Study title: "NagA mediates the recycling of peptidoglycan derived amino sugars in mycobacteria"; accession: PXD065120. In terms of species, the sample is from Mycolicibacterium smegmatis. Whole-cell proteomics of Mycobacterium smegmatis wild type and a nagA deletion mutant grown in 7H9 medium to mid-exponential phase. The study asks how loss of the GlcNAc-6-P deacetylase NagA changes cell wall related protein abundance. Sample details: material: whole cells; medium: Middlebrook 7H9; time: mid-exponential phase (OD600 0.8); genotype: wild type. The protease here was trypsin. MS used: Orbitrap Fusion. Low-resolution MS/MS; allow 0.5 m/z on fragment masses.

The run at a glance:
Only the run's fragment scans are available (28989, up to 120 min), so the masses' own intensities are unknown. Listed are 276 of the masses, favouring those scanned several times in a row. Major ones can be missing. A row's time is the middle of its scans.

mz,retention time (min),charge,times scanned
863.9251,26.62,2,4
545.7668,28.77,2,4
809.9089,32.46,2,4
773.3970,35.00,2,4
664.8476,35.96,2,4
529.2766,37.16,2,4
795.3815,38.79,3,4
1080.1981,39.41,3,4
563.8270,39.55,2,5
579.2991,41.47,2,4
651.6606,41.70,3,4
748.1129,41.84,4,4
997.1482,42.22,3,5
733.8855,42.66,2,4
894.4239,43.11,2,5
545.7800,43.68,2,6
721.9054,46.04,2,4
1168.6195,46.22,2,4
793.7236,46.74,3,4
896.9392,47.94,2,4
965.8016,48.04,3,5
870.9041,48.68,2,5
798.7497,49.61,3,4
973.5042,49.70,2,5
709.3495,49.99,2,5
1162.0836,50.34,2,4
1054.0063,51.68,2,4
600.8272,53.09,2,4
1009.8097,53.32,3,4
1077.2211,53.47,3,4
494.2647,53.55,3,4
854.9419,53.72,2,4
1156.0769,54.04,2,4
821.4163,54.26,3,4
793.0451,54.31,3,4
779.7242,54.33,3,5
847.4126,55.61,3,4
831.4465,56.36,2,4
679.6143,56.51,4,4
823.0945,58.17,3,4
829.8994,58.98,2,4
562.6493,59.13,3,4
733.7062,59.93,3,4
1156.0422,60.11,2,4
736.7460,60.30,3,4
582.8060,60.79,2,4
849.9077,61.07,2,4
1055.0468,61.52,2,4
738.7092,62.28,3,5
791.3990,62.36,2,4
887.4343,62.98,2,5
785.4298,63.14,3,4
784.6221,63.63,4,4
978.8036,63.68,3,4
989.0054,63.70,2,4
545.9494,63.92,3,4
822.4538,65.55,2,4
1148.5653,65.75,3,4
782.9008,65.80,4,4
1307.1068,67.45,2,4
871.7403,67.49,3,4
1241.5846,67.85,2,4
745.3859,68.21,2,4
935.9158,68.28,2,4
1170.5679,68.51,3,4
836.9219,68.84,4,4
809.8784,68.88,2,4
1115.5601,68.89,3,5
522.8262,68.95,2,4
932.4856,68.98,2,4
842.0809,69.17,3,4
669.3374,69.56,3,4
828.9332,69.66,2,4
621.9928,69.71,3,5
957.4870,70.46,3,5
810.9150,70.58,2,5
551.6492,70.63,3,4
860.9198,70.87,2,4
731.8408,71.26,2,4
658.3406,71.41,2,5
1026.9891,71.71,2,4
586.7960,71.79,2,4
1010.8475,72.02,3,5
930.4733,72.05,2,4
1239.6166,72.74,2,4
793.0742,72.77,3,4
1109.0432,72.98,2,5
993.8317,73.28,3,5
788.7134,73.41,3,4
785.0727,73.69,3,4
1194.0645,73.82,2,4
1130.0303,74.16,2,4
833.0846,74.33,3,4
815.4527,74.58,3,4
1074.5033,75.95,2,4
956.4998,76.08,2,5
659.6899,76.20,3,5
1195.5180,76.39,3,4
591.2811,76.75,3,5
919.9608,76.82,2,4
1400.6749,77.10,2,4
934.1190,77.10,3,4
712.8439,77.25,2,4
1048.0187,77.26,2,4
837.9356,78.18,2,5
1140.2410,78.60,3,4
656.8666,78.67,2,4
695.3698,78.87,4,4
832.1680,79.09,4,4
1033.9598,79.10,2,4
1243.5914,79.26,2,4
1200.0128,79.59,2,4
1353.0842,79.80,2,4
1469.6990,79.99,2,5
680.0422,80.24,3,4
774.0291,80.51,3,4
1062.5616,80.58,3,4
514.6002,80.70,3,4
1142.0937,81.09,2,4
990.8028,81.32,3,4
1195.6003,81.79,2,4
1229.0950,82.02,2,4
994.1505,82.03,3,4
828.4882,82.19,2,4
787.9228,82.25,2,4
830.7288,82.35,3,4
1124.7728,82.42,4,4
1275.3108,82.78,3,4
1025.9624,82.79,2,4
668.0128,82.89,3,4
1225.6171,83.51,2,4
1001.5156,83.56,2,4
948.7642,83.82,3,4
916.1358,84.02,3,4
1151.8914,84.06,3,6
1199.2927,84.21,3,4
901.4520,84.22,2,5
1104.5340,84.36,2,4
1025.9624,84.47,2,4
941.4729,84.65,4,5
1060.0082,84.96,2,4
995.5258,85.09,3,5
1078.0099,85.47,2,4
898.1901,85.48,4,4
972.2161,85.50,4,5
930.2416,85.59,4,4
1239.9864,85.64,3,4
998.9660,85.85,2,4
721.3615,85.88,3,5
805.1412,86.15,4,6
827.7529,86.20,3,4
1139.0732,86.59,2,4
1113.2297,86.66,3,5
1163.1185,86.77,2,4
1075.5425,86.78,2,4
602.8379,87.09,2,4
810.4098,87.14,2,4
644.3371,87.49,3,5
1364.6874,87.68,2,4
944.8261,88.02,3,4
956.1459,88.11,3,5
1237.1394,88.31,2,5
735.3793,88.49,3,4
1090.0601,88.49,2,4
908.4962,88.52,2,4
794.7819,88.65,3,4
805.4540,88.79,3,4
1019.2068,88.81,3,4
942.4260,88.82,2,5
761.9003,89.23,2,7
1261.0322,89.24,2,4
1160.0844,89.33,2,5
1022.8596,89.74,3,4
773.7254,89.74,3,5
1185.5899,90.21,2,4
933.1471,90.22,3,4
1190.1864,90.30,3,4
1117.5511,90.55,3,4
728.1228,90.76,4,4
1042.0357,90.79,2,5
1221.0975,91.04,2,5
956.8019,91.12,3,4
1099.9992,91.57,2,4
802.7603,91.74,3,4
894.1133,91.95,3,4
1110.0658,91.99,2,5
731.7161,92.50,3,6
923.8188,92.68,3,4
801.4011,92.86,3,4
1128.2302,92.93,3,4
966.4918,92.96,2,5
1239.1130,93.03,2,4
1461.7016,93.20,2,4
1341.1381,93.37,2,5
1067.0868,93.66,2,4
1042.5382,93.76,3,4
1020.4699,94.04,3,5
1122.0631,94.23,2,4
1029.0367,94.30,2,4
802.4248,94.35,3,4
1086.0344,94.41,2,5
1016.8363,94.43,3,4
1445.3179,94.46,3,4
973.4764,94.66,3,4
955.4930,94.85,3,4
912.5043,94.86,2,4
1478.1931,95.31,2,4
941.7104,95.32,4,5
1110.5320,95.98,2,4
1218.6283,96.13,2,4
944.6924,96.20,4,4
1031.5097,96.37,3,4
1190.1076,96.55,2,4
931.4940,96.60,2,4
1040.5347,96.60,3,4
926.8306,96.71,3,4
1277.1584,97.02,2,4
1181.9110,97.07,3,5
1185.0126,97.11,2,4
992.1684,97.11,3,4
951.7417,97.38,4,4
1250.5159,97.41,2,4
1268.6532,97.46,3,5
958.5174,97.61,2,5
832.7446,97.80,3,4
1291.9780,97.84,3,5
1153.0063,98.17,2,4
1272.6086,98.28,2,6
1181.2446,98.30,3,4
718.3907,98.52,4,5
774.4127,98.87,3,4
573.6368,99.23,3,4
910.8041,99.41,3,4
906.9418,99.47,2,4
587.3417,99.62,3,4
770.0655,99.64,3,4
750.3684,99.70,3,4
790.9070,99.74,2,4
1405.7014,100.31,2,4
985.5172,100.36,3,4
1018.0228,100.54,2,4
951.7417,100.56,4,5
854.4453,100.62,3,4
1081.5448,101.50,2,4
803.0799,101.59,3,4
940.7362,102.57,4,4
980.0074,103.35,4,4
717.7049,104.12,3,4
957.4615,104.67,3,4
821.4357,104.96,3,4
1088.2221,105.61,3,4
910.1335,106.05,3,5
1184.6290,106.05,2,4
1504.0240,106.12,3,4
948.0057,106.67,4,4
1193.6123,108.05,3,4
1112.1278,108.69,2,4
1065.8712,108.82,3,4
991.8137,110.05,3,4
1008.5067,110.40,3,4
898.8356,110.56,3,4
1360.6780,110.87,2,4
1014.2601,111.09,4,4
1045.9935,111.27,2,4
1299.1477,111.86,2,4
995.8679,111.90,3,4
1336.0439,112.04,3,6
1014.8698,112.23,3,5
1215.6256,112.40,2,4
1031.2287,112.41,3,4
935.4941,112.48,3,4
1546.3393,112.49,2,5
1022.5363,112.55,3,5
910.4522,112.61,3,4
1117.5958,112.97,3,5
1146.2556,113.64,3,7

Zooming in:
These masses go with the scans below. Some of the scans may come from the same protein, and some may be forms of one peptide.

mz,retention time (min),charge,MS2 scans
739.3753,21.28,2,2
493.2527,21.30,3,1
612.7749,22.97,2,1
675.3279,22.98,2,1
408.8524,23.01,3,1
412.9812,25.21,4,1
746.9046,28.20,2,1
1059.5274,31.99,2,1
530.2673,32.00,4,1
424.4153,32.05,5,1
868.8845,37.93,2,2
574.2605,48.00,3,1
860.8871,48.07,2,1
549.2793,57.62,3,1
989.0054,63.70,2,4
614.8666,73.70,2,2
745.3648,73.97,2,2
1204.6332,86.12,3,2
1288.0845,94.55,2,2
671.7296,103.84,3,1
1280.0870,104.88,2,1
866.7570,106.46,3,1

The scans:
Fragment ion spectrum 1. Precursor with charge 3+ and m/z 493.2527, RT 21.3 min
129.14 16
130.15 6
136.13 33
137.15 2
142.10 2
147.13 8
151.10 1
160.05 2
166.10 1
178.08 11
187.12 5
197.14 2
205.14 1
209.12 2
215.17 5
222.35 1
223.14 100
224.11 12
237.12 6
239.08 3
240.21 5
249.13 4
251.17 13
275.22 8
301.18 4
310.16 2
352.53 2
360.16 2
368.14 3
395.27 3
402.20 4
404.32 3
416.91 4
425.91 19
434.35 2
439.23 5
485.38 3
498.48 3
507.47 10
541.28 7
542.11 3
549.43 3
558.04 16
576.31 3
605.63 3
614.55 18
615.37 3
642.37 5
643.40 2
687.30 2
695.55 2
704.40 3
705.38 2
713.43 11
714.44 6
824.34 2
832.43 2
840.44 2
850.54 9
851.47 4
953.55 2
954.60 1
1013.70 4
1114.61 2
Assignments: 129.14 y1-H2O+, 136.13 imm Y, 147.13 y1+, 223.14 a2+, 251.17 b2+, 275.22 y2+, 404.32 y3+, 425.91 y7++, 507.47 y8++, 541.28 y4+, 542.11 y4+ 13C, 558.04 y9++, 614.55 y10++, 642.37 y5+, 643.40 y5+ 13C, 713.43 y6+, 714.44 y6+ 13C, 850.54 y7+, 851.47 y7+ 13C, 1114.61 y9+
Call: SYLTYHATHEKK
Conf.: 0.99

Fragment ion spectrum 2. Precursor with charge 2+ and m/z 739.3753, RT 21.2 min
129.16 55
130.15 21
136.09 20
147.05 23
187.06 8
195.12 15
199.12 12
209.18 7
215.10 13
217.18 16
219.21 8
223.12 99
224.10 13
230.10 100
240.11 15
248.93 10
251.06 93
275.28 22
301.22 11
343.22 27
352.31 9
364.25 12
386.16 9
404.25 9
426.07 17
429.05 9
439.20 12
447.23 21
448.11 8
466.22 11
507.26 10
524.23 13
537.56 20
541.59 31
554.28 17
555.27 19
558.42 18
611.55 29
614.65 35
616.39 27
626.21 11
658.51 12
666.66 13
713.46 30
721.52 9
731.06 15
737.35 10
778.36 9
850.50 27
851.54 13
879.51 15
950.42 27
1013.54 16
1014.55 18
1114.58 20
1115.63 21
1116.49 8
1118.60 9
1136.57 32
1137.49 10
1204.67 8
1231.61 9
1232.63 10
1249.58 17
The same neutral mass as scan 1, at another charge and at about the same time. Recurring here: scan 1's y1+, y2+, y3+, y6+, y7+, y8++, y9+ and y10++.
Assignments: 129.16 y1-H2O+, 136.09 imm Y, 147.05 y1+, 223.12 a2+, 251.06 b2+, 275.28 y2+, 364.25 b3+, 404.25 y3+, 447.23 b4-H2O+, 448.11 b4-H2O+ 13C, 507.26 y8++, 614.65 y10++, 713.46 y6+, 737.35 a6+, 850.50 y7+, 851.54 y7+ 13C, 1013.54 y8+, 1114.58 y9+
Call: SYLTYHATHEKK
Conf.: 0.99

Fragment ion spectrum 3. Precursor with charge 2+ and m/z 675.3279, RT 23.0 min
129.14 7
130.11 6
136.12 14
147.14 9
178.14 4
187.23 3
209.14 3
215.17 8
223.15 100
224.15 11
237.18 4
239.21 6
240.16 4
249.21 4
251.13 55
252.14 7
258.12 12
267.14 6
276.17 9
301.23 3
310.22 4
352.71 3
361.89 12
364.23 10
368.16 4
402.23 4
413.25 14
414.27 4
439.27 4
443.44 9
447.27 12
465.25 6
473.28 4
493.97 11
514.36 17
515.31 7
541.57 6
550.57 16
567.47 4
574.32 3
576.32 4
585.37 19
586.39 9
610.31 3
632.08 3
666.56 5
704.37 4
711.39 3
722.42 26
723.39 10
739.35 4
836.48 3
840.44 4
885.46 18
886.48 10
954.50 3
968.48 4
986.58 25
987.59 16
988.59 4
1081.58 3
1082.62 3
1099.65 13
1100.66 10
Against scan 2, this peptide measures about 128.09 Da lighter. The peaks in common include that scan's b2+, b3+ and y1+. Moved by the same mass, divided by the ion's charge: that scan's y3+ to 276.17 (y2+ here), y6+ to 585.37 (y5+ here), y7+ to 722.42 (y6+ here), y8+ to 885.46 (y7+ here), y8++ to 443.44 (y7++ here).
Assignments: 129.14 y1-H2O+, 136.12 imm Y, 147.14 y1+, 223.15 a2+, 251.13 b2+, 258.12 y2-H2O+, 276.17 y2+, 361.89 y6++, 364.23 b3+, 413.25 y3+, 414.27 y3+ 13C, 443.44 y7++, 447.27 b4-H2O+, 465.25 b4+, 493.97 y8++, 514.36 y4+, 515.31 y4+ 13C, 550.57 y9++, 585.37 y5+, 586.39 y5+ 13C, 610.31 b5-H2O+, 666.56 prec-H2O++, 704.37 y6-H2O+, 722.42 y6+, 723.39 y6+ 13C, 836.48 b7+, 885.46 y7+, 886.48 y7+ 13C, 968.48 y8-H2O+, 986.58 y8+, 987.59 y8+ 13C, 1081.58 y9-H2O+, 1082.62 y9-NH3+, 1099.65 y9+, 1100.66 y9+ 13C
Call: SYLTYHATHEK
Conf.: 0.99

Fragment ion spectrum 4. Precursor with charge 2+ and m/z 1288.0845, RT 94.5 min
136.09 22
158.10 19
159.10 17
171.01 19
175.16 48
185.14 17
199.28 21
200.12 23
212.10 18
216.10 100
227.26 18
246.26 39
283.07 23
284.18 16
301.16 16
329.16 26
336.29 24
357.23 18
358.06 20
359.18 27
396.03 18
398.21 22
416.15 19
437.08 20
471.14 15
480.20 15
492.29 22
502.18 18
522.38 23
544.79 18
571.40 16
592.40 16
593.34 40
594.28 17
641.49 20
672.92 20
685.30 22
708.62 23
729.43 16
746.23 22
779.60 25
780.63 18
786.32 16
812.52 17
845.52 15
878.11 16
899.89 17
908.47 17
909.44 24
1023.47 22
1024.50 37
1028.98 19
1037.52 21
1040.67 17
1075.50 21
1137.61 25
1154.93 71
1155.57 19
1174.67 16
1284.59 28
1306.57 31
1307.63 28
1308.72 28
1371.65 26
Assignments: 136.09 imm Y, 158.10 y1-NH3+, 175.16 y1+, 216.10 b2+, 246.26 y2+, 301.16 a3+, 329.16 b3+, 359.18 y3+, 522.38 y4+, 593.34 y5+, 594.28 y5+ 13C, 908.47 y8+, 1023.47 y9+, 1075.50 b10-NH3+
Call: TNIENGDANYLSM(ox)LDEADAYIAR
Conf.: 0.99

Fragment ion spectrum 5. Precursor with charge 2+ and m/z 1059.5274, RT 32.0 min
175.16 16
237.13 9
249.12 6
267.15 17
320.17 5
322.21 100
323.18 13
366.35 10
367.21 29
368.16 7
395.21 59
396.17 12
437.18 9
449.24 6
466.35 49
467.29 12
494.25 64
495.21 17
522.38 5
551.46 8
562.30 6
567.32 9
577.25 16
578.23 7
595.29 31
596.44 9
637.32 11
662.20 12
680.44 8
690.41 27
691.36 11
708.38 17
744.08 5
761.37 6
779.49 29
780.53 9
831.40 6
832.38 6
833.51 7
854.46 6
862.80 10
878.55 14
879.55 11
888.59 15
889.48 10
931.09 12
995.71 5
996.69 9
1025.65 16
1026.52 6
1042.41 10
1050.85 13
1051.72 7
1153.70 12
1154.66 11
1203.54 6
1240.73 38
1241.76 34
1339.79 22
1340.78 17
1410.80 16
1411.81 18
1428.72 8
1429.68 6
Assignments: 175.16 y1+, 322.21 y2+, 367.21 a4+, 395.21 b4+, 396.17 b4+ 13C, 437.18 y3+, 466.35 a5+, 494.25 b5+, 495.21 b5+ 13C, 567.32 a6+, 577.25 b6-H2O+, 578.23 b6-H2O+ 13C, 595.29 b6+, 596.44 b6+ 13C, 637.32 y5+, 680.44 a7+, 690.41 b7-H2O+, 691.36 b7-H2O+ 13C, 708.38 b7+, 761.37 b8-H2O+, 779.49 b8+, 780.53 b8+ 13C, 831.40 y7+, 862.80 y17++, 878.55 b9+, 888.59 y8+, 889.48 y8+ 13C, 931.09 y18++, 995.71 y19++, 1025.65 y9+, 1026.52 y9+ 13C, 1050.85 prec-H2O++, 1153.70 y11+, 1240.73 y12+, 1241.76 y12+ 13C, 1339.79 y13+, 1340.78 y13+ 13C, 1410.80 y14+
Call: GAEHVTIAVSGAHGGHTVDFR
Conf.: 0.99

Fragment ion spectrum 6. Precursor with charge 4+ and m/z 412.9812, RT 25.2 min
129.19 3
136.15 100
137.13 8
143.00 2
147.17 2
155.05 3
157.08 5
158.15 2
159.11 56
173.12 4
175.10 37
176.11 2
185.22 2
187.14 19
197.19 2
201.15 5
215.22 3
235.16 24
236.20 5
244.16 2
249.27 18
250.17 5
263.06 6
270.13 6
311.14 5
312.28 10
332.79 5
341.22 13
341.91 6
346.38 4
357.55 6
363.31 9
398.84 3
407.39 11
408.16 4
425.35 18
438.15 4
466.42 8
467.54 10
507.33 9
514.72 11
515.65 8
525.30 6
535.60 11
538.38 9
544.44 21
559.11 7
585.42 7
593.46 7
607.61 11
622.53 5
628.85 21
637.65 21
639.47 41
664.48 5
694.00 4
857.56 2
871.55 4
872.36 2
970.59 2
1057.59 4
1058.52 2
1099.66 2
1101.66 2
Assignments: 136.15 imm Y, 175.10 y1+, 235.16 a2+, 263.06 b2+, 312.28 y7+++, 341.22 y5++, 363.31 y9+++, 398.84 y6++, 425.35 y11+++, 467.54 y7++, 507.33 y4-H2O+ or y8-NH3++, 525.30 y4+, 535.60 y9-H2O++ or y9-NH3++, 544.44 y9++, 637.65 y11++, 664.48 y5-NH3+, 694.00 y12++
Call: VYLSVGPHDRPPRR
Conf.: 0.99

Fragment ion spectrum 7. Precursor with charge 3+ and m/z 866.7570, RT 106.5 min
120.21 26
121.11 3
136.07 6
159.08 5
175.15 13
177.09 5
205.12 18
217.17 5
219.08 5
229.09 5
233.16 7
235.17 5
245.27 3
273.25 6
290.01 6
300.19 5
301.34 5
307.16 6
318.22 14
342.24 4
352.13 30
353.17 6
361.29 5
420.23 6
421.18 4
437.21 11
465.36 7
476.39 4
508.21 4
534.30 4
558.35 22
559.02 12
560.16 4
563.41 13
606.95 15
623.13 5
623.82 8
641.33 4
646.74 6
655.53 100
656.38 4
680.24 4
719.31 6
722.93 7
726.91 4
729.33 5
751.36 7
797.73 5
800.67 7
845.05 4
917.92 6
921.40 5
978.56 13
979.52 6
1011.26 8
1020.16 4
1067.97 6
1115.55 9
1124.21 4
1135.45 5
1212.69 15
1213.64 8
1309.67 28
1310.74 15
Assignments: 120.21 imm F, 136.07 imm Y, 159.08 imm W, 175.15 y1+, 177.09 a2+, 205.12 b2+, 352.13 b3+, 353.17 b3+ 13C, 437.21 y12+++ or a4+, 465.36 b4+, 476.39 y3+, 558.35 y10++, 563.41 y16+++, 606.95 y11++, 655.53 y12++, 680.24 y5+, 719.31 y14++, 751.36 y6+, 917.92 y17++, 921.40 y8+, 978.56 y9+, 979.52 y9+ 13C, 1115.55 y10+, 1124.21 y21++, 1212.69 y11+ or b23++, 1309.67 y12+, 1310.74 y12+ 13C
Call: FGFLLDAFSYGAPPHGGIAFGWDR
Conf.: 0.99

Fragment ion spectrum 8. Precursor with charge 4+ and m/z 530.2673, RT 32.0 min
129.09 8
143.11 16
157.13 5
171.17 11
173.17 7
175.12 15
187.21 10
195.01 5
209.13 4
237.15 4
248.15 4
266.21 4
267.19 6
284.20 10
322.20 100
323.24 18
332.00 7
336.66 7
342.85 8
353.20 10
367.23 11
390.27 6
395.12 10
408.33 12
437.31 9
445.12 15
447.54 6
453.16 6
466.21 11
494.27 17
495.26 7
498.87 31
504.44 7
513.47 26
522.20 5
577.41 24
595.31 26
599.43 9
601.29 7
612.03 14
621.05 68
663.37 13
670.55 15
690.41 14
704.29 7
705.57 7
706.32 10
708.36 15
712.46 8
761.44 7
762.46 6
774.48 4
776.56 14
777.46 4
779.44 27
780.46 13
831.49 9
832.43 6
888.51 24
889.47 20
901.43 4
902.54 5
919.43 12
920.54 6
Same neutral mass as scan 5, in a different charge state and at about the same time. Shared peaks include that scan's b6+, b7+, b8+, y1+, y2+, y3+, y7+ and y8+.
Assignments: 129.09 b2+, 157.13 y1-H2O+, 175.12 y1+, 322.20 y2+, 367.23 a4+, 390.27 b8++, 395.12 b4+, 437.31 y3+, 494.27 b5+, 495.26 b5+ 13C, 513.47 y9++, 577.41 y11++, 595.31 b6+, 621.05 y12++, 670.55 y13++, 690.41 b7-H2O+, 706.32 y14++, 708.36 b7+, 761.44 b8-H2O+, 774.48 y6+, 779.44 b8+, 780.46 b8+ 13C, 831.49 y7+, 888.51 y8+
Call: GAEHVTIAVSGAHGGHTVDFR
Conf.: 0.99

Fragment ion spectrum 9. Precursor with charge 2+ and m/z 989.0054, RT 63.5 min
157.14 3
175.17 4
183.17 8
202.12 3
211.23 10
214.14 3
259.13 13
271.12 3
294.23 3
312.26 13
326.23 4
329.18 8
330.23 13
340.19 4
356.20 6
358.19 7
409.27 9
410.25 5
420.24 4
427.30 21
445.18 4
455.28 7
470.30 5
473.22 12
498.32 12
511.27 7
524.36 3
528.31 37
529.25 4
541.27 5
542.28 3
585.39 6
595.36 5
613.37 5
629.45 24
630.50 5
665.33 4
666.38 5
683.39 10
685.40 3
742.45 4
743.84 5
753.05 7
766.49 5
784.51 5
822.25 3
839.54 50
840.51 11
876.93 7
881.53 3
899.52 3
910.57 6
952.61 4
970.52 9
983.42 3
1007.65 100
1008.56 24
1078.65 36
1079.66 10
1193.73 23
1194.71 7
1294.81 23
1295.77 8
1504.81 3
Assignments: 157.14 y1-H2O+, 175.17 y1+, 202.12 b3+, 259.13 b4+, 330.23 a5+, 340.19 b5-H2O+, 358.19 b5+, 445.18 a6+, 455.28 b6-H2O+, 473.22 b6+, 511.27 y4-NH3+, 528.31 y4+, 529.25 y4+ 13C, 629.45 y5+, 630.50 y5+ 13C, 665.33 b8-H2O+, 666.38 b8-NH3+, 683.39 b8+, 742.45 y6+, 753.05 y14++, 766.49 b9-H2O+, 784.51 b9+, 839.54 y7+, 840.51 y7+ 13C, 881.53 b10-H2O+, 899.52 b10+, 910.57 y8+, 952.61 b11-H2O+, 970.52 b11+, 1007.65 y9+, 1008.56 y9+ 13C, 1078.65 y10+, 1079.66 y10+ 13C, 1193.73 y11+, 1194.71 y11+ 13C, 1294.81 y12+, 1295.77 y12+ 13C, 1504.81 y14+
Call: SGGGVDPLTDAPAPITPQQR
Conf.: 0.99

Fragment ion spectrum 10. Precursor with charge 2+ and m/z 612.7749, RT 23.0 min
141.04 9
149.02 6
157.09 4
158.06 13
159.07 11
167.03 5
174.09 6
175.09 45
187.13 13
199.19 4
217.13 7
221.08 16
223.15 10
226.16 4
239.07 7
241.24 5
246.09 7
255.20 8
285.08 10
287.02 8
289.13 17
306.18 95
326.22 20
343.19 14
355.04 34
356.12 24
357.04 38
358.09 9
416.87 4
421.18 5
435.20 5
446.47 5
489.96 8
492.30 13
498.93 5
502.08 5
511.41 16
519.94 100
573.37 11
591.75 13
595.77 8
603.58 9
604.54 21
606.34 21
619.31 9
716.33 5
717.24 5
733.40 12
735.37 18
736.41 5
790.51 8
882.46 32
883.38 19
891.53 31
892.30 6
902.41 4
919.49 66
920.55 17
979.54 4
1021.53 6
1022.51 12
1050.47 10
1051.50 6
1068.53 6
Assignments: 157.09 y1-H2O+, 158.06 y1-NH3+, 175.09 y1+, 187.13 b2+, 289.13 y2-NH3+, 306.18 y2+, 326.22 b3-NH3+, 343.19 b3+, 435.20 y3+, 492.30 y4+, 519.94 y8++, 606.34 y5+, 619.31 b5+, 716.33 b6-NH3+, 733.40 b6+, 735.37 y6+, 736.41 y6+ 13C, 790.51 b7+, 882.46 y7+, 883.38 y7+ 13C, 902.41 b8-NH3+, 919.49 b8+, 920.55 b8+ 13C, 1021.53 y8-NH3+, 1022.51 a9+, 1050.47 b9+, 1051.50 b9+ 13C
Call: ADRFENGEMR
Conf.: 0.99

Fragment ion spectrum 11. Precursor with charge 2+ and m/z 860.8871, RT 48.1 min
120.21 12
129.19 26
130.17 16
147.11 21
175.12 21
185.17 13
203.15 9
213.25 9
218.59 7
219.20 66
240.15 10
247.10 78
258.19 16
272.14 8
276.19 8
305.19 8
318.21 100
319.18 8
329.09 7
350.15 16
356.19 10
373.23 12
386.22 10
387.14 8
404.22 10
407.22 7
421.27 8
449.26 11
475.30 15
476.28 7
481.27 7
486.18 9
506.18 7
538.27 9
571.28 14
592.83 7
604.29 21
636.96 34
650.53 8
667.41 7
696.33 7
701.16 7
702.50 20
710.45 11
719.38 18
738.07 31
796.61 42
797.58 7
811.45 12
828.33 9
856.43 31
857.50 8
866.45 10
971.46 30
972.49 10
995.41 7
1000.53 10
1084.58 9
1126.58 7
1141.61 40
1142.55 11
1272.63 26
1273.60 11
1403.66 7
Assignments: 120.21 imm F, 129.19 y1-H2O+, 147.11 y1+, 219.20 a2+, 247.10 b2+, 258.19 y2-H2O+, 276.19 y2+, 318.21 b3+, 386.22 y3-H2O+, 404.22 y3+, 421.27 a4+, 449.26 b4+, 475.30 y4+, 486.18 y8++, 571.28 y10++, 604.29 y5+, 636.96 y11++, 702.50 y12++, 719.38 y6+, 738.07 y13++, 811.45 y14++, 856.43 y7+, 857.50 y7+ 13C, 971.46 y8+, 972.49 y8+ 13C, 1084.58 y9+, 1141.61 y10+, 1142.55 y10+ 13C, 1272.63 y11+, 1273.60 y11+ 13C, 1403.66 y12+
Call: VFAMMGIDHDEAQEK
Conf.: 0.99

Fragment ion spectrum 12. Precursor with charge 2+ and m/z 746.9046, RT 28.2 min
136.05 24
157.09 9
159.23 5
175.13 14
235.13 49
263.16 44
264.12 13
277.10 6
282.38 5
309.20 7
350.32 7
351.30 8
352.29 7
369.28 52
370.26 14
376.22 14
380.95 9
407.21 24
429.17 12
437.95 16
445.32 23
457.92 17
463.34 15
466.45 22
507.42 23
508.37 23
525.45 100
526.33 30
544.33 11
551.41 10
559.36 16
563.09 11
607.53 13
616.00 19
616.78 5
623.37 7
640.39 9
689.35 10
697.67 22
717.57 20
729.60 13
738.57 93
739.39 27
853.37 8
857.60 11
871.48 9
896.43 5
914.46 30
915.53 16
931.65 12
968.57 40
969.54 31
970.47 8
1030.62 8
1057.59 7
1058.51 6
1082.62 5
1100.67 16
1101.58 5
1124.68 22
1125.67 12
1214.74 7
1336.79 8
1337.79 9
Against scan 6, this peptide measures about 156.10 Da lighter. Recurring here: that scan's b2+ and y1+. Moved by the same mass, divided by the ion's charge: that scan's y4+ to 369.28 (y3+ here), y9++ to 466.45 (y8++ here), y11++ to 559.36 (y10++ here), y12++ to 616.00 (y11++ here).
Assignments: 136.05 imm Y, 157.09 y1-H2O+, 175.13 y1+, 235.13 a2+, 263.16 b2+, 351.30 y3-H2O+, 369.28 y3+, 370.26 y3+ 13C, 376.22 b3+, 437.95 y7++, 445.32 b4-H2O+, 463.34 b4+, 466.45 y8++, 507.42 y4-H2O+, 508.37 y4-NH3+, 525.45 y4+, 526.33 y4+ 13C, 544.33 b5-H2O+, 559.36 y10++, 563.09 b10++, 616.00 y11++, 623.37 y5-NH3+, 640.39 y5+, 697.67 y12++, 857.60 y7-NH3+, 931.65 y8+, 968.57 b9+, 969.54 b9+ 13C, 1030.62 y9+, 1100.67 y10-NH3+, 1101.58 y10-NH3+ 13C, 1124.68 b10+, 1125.67 b10+ 13C
Call: VYLSVGPHDRPPR
Conf.: 0.99

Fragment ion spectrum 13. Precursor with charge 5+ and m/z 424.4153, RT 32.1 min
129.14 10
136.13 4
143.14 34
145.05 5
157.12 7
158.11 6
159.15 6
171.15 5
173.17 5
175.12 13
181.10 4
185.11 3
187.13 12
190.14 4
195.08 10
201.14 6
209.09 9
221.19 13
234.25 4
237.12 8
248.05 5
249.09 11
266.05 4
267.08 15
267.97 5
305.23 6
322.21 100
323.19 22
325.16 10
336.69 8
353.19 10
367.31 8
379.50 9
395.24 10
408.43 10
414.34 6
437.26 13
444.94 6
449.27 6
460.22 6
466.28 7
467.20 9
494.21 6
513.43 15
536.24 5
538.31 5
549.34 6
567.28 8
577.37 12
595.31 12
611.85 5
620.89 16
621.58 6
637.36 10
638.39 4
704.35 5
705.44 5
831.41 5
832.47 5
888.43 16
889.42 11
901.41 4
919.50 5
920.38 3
The same neutral mass as scan 8, at another charge and at about the same time. Shared peaks include that scan's b6+, y1+, y2+, y3+, y7+, y8+, y9++ and y12++.
Assignments: 129.14 b2+, 157.12 y1-H2O+, 175.12 y1+, 305.23 y2-NH3+, 322.21 y2+, 395.24 b4+, 437.26 y3+, 466.28 a5+, 494.21 b5+, 513.43 y9++, 536.24 y4+, 567.28 a6+, 577.37 y11++ or b6-H2O+, 595.31 b6+, 620.89 y12++, 637.36 y5+, 638.39 y5+ 13C, 831.41 y7+, 888.43 y8+, 889.42 y8+ 13C
Call: GAEHVTIAVSGAHGGHTVDFR
Conf.: 0.99

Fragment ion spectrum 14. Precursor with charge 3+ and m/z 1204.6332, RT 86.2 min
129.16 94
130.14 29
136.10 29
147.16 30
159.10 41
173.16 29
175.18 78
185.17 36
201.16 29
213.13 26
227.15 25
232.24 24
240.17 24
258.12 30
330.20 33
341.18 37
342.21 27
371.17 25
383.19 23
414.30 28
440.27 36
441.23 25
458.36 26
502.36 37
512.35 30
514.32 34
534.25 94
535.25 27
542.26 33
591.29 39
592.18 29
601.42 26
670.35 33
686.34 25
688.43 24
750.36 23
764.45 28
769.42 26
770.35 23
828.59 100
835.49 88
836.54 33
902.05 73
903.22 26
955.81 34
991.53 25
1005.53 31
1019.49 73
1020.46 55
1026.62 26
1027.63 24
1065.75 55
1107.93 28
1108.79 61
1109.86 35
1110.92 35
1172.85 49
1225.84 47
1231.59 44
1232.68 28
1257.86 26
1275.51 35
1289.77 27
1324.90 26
Assignments: 173.16 a2+, 175.18 y1+, 201.16 b2+, 330.20 b3+, 440.27 b4-H2O+, 458.36 b4+, 502.36 y4+, 601.42 y5+, 670.35 b6-H2O+, 688.43 b6+, 769.42 b7-H2O+, 835.49 y7+, 836.54 y7+ 13C, 991.53 y9+, 1107.93 y21++, 1257.86 y25++, 1289.77 y12+
Call: SIEQTEVLVVGGGQAGIAM(ox)SEHLGLQGVPHVVVER
Conf.: 0.90

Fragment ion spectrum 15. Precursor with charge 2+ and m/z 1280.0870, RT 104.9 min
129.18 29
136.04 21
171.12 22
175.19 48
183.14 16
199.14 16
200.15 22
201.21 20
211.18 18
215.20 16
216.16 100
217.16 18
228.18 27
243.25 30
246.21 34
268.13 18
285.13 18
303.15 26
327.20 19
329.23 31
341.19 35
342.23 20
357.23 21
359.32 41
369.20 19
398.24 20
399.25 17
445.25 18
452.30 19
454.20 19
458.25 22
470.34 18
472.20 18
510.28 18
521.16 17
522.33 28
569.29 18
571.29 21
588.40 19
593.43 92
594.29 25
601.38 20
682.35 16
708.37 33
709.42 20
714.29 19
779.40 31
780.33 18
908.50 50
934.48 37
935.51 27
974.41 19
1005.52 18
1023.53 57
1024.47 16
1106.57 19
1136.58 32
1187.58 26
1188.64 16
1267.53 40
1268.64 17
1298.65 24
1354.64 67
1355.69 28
Relative to scan 4, this peptide measures about 15.99 Da lighter. The peaks in common include that scan's b3+, y1+, y2+, y3+, y4+, y5+, y8+ and y9+.
Assignments: 136.04 imm Y, 175.19 y1+, 199.14 b2-NH3+, 216.16 b2+, 228.18 y2-H2O+, 246.21 y2+, 329.23 b3+, 341.19 y3-H2O+, 359.32 y3+, 458.25 b4+, 522.33 y4+, 593.43 y5+, 594.29 y5+ 13C, 601.38 a6+, 708.37 y6+, 779.40 y7+, 780.33 y7+ 13C, 908.50 y8+, 1005.52 y9-H2O+, 1023.53 y9+, 1024.47 y9+ 13C, 1136.58 y10+, 1187.58 b11-H2O+, 1188.64 b11-H2O+ 13C, 1267.53 y11+, 1268.64 y11+ 13C, 1354.64 y12+, 1355.69 y12+ 13C
Call: TNIENGDANYLSMLDEADAYIAR
Conf.: 0.99

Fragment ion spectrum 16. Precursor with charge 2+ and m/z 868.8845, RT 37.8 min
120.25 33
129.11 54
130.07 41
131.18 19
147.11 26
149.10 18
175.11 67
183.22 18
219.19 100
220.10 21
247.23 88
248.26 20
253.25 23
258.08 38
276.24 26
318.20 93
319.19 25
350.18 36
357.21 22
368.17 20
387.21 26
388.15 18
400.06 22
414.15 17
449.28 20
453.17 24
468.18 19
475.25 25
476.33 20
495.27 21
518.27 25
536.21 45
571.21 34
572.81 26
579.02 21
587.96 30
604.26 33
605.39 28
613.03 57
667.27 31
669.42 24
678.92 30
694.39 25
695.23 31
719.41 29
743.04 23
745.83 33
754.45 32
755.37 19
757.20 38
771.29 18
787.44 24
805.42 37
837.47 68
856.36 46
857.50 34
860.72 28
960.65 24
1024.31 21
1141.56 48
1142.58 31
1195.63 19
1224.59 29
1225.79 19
Against scan 11, the neutral mass is about 15.99 Da heavier. Recurring here: that scan's y1+, y2+, y4+, y5+, y6+, y7+, y10+ and y10++. Shifted by that mass, divided by the ion's charge: scan 11's y13++ to 745.83.
Assignments: 120.25 imm F, 129.11 y1-H2O+, 147.11 y1+, 219.19 a2+, 247.23 b2+, 276.24 y2+, 318.20 b3+, 387.21 y3-NH3+, 449.28 b4+, 475.25 y4+, 571.21 y10++, 604.26 y5+, 667.27 b12++, 719.41 y6+, 745.83 y13++, 856.36 y7+, 1141.56 y10+, 1142.58 y10+ 13C
Call: VFAMM(ox)GIDHDEAQEK
Conf.: 0.85
Not ruled out: VFAM(ox)MGIDHDEAQEK - 0.15
Same sequence; the site is what is uncertain.

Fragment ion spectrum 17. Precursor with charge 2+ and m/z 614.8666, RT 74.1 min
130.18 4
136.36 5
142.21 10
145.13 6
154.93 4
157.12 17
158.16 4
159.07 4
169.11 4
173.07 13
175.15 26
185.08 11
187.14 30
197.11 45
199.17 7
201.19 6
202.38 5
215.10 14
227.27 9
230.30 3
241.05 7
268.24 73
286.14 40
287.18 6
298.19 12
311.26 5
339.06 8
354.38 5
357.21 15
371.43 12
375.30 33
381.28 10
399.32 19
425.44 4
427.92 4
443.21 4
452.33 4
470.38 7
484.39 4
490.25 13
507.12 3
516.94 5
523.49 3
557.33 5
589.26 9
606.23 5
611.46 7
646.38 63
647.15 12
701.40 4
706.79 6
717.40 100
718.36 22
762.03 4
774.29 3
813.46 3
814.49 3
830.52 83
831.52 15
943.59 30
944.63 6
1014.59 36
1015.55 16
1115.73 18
Assignments: 157.12 y1-H2O+, 175.15 y1+, 187.14 a2+, 197.11 b2-H2O+, 215.10 b2+, 268.24 b3-H2O+, 286.14 b3+, 357.21 y3-H2O+, 371.43 a4+, 375.30 y3+, 381.28 b4-H2O+, 399.32 b4+, 484.39 a5+, 490.25 y4+, 589.26 y5+, 646.38 y6+, 717.40 y7+, 718.36 y7+ 13C, 813.46 y8-NH3+, 830.52 y8+, 831.52 y8+ 13C, 943.59 y9+, 944.63 y9+ 13C, 1014.59 y10+, 1015.55 y10+ 13C, 1115.73 y11+
Call: ITALLAGVDSIR
Conf.: 0.99

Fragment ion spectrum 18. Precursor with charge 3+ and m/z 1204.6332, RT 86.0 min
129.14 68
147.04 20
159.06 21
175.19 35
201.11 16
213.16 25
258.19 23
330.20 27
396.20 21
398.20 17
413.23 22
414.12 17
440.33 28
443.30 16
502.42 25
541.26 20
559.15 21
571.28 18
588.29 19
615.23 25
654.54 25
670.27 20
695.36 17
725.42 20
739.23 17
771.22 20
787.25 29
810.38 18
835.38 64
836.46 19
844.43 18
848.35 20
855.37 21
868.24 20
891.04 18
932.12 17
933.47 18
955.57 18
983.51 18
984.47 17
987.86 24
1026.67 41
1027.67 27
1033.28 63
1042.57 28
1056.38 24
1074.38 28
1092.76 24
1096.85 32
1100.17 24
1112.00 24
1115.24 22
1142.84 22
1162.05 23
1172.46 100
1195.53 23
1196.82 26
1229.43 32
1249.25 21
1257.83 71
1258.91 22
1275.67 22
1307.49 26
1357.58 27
The same precursor as scan 14 and at about the same time. Shared peaks include that scan's b2+, b3+, y1+, y4+, y7+ and y25++.
Assignments: 175.19 y1+, 201.11 b2+, 330.20 b3+, 440.33 b4-H2O+, 502.42 y4+, 541.26 b5-H2O+, 559.15 b5+, 670.27 b6-H2O+, 739.23 y21+++, 787.25 b7+, 835.38 y7+, 836.46 y7+ 13C, 855.37 b18++, 987.86 y18++, 1096.85 b22-H2O++, 1162.05 b23++, 1172.46 y22++, 1229.43 y24++, 1257.83 y25++, 1307.49 y26++
Call: SIEQTEVLVVGGGQAGIAM(ox)SEHLGLQGVPHVVVER
Conf.: 0.90

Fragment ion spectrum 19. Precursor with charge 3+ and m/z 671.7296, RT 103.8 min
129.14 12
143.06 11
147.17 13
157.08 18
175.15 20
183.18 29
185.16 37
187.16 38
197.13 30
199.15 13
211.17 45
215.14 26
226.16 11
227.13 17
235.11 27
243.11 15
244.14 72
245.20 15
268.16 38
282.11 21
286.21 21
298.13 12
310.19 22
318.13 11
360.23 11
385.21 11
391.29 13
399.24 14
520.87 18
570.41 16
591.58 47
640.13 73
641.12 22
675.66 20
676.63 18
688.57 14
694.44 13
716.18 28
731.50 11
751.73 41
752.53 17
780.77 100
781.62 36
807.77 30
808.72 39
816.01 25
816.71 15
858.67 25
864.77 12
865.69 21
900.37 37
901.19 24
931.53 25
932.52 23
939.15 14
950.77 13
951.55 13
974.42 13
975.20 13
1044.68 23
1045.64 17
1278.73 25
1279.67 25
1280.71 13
Relative to scan 17, this peptide measures about 784.45 Da heavier. Shared peaks include that scan's b2+, b3+ and b4+.
Assignments: 129.14 y1-H2O+, 147.17 y1+, 187.16 a2+, 197.13 b2-H2O+, 215.14 b2+, 226.16 y2-H2O+, 227.13 y2-NH3+, 244.14 y2+, 268.16 b3-H2O+, 286.21 b3+, 391.29 y3+, 399.24 b4+, 716.18 y13++, 751.73 y14++, 864.77 y16++, 900.37 y17++, 950.77 y18++
Call: ITALLAGVDSIREVIAFPK
Conf.: 0.99

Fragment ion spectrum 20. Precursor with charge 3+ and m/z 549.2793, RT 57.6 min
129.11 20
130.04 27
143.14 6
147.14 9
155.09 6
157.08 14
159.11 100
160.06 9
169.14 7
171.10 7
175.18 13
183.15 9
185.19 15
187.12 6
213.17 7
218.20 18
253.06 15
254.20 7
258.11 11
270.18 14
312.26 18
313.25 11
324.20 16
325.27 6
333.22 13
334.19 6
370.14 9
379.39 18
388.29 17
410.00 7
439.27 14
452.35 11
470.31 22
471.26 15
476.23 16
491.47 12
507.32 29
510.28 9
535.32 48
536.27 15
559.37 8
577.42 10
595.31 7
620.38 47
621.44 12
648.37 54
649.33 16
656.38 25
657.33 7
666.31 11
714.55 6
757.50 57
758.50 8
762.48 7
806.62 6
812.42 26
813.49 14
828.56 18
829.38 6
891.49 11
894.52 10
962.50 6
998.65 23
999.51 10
Assignments: 129.11 y1-H2O+ or a1+, 147.14 y1+, 159.11 imm W, 218.20 y2+, 333.22 y3+, 370.14 b4-H2O+, 388.29 b4+, 470.31 y4+, 507.32 a5+, 535.32 b5+, 536.27 b5+ 13C, 620.38 a6+, 648.37 b6+, 649.33 b6+ 13C, 656.38 y5+, 812.42 y7+, 813.49 y7+ 13C, 891.49 b8+, 998.65 y8+, 999.51 y8+ 13C
Call: RGSSFLWGVWHDAK
Conf.: 0.99

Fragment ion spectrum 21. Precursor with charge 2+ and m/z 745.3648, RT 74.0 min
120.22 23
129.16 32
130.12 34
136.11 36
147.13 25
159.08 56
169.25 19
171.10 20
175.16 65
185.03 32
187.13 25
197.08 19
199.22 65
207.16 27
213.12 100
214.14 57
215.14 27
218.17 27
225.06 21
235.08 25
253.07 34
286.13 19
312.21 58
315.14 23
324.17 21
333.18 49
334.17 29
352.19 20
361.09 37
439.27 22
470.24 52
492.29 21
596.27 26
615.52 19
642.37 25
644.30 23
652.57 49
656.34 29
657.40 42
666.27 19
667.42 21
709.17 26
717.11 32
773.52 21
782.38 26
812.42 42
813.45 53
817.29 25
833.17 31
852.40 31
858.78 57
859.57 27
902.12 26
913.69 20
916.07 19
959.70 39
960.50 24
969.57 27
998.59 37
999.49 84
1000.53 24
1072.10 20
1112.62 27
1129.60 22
Compared with scan 20, this peptide measures about 156.10 Da lighter. Recurring here: that scan's y1+, y2+, y3+, y4+, y5+, y7+ and y8+. Shifted by that mass: scan 20's b6+ to 492.29 (b5+ here).
Assignments: 120.22 imm F, 129.16 y1-H2O+, 147.13 y1+, 159.08 imm W, 218.17 y2+, 315.14 y3-H2O+, 333.18 y3+, 361.09 b4-H2O+, 470.24 y4+, 492.29 b5+, 656.34 y5+, 717.11 y12++, 812.42 y7+, 998.59 y8+
Call: GSSFLWGVWHDAK
Conf.: 0.99

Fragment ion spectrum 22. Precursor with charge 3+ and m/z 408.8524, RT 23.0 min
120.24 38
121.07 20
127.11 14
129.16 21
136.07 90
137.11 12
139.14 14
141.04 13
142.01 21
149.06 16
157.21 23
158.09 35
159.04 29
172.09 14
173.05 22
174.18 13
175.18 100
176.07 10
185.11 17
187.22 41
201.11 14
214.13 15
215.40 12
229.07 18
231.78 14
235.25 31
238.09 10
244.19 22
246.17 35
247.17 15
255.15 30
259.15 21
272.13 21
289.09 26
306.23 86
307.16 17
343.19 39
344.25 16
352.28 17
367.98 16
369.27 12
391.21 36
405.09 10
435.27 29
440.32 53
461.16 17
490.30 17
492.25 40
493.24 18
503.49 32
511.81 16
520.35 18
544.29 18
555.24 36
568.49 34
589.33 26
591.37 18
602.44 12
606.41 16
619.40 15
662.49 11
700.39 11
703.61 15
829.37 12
The same neutral mass as scan 10, at another charge and at about the same time. Recurring here: that scan's b2+, b3+, b5+, y1+, y2+, y3+, y4+ and y5+.
Assignments: 120.24 imm F, 157.21 y1-H2O+, 175.18 y1+, 187.22 b2+, 306.23 y2+, 343.19 b3+, 435.27 y3+, 490.30 b4+, 492.25 y4+, 589.33 y5-NH3+, 606.41 y5+, 619.40 b5+
Call: ADRFENGEMR
Conf.: 0.99

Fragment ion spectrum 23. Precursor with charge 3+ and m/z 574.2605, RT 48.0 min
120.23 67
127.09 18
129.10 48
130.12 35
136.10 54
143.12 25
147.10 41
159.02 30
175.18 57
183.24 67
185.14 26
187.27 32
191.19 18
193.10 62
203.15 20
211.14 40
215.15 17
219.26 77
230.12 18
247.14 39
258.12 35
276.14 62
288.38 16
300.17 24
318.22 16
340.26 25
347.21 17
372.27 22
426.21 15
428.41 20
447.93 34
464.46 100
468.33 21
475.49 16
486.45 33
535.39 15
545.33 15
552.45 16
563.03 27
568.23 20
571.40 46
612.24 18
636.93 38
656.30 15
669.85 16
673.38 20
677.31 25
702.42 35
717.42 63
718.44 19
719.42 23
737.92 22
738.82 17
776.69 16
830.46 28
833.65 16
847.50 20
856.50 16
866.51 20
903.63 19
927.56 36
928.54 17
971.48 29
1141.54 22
The same neutral mass as scan 11, in a different charge state and at about the same time. The peaks in common include scan 11's y7+, y8+, y8++, y10+, y10++, y11++, y12++ and y13++.
Assignments: 120.23 imm F, 129.10 y1-H2O+, 147.10 y1+, 219.26 a2+, 247.14 b2+, 276.14 y2+, 300.17 b3-H2O+, 318.22 b3+, 486.45 y8++, 568.23 prec-H2O+++, 571.40 y10++, 636.93 y11++, 702.42 y12++, 719.42 y6+, 737.92 y13++, 856.50 y7+, 971.48 y8+, 1141.54 y10+
Call: VFAMMGIDHDEAQEK
Conf.: 0.99

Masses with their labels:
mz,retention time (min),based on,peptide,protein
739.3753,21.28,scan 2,SYLTYHATHEKK,Flavin-containing monooxygenase FMO (I7FGZ2)
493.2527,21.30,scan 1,SYLTYHATHEKK,Flavin-containing monooxygenase FMO (I7FGZ2)
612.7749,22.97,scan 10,ADRFENGEMR,Flavin-containing monooxygenase FMO (I7FGZ2)
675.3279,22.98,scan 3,SYLTYHATHEK,Flavin-containing monooxygenase FMO (I7FGZ2)
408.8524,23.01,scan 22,ADRFENGEMR,Flavin-containing monooxygenase FMO (I7FGZ2)
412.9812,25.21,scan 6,VYLSVGPHDRPPRR,Flavin-containing monooxygenase FMO (I7FGZ2)
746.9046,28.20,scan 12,VYLSVGPHDRPPR,Flavin-containing monooxygenase FMO (I7FGZ2)
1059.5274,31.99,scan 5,GAEHVTIAVSGAHGGHTVDFR,Flavin-containing monooxygenase FMO (I7FGZ2)
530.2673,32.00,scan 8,GAEHVTIAVSGAHGGHTVDFR,Flavin-containing monooxygenase FMO (I7FGZ2)
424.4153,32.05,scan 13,GAEHVTIAVSGAHGGHTVDFR,Flavin-containing monooxygenase FMO (I7FGZ2)
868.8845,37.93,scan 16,VFAMM(ox)GIDHDEAQEK (site uncertain),aspS
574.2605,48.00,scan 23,VFAMMGIDHDEAQEK,aspS
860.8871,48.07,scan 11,VFAMMGIDHDEAQEK,aspS
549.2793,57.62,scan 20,RGSSFLWGVWHDAK,Flavin-containing monooxygenase FMO (I7FGZ2)
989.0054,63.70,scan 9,SGGGVDPLTDAPAPITPQQR,aspS
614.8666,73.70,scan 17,ITALLAGVDSIR,aspS
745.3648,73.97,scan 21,GSSFLWGVWHDAK,Flavin-containing monooxygenase FMO (I7FGZ2)
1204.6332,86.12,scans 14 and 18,SIEQTEVLVVGGGQAGIAM(ox)SEHLGLQGVPHVVVER,Flavin-containing monooxygenase FMO (I7FGZ2)
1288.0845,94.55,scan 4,TNIENGDANYLSM(ox)LDEADAYIAR,Flavin-containing monooxygenase FMO (I7FGZ2)
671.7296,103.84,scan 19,ITALLAGVDSIREVIAFPK,aspS
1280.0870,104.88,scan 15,TNIENGDANYLSMLDEADAYIAR,Flavin-containing monooxygenase FMO (I7FGZ2)
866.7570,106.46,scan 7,FGFLLDAFSYGAPPHGGIAFGWDR,aspS

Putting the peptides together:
- Scans 1, 2, 3, 4, 5, 6, 8, 10, 12, 13, 14, 15, 18, 20, 21 and 22: 10 peptides of Flavin-containing monooxygenase FMO (MSMEI_1641, I7FGZ2). These scans cover residues 2-36, 191-204, 228-248, 261-270, 277-299, 384-397 and 408-419 of its 421 residues.
- Scans 7, 9, 11, 16, 17, 19 and 23: 5 peptides of Aspartate--tRNA(Asp/Asn) ligase (aspS, A0QWN3). These scans cover residues 499-576 of its 598 residues.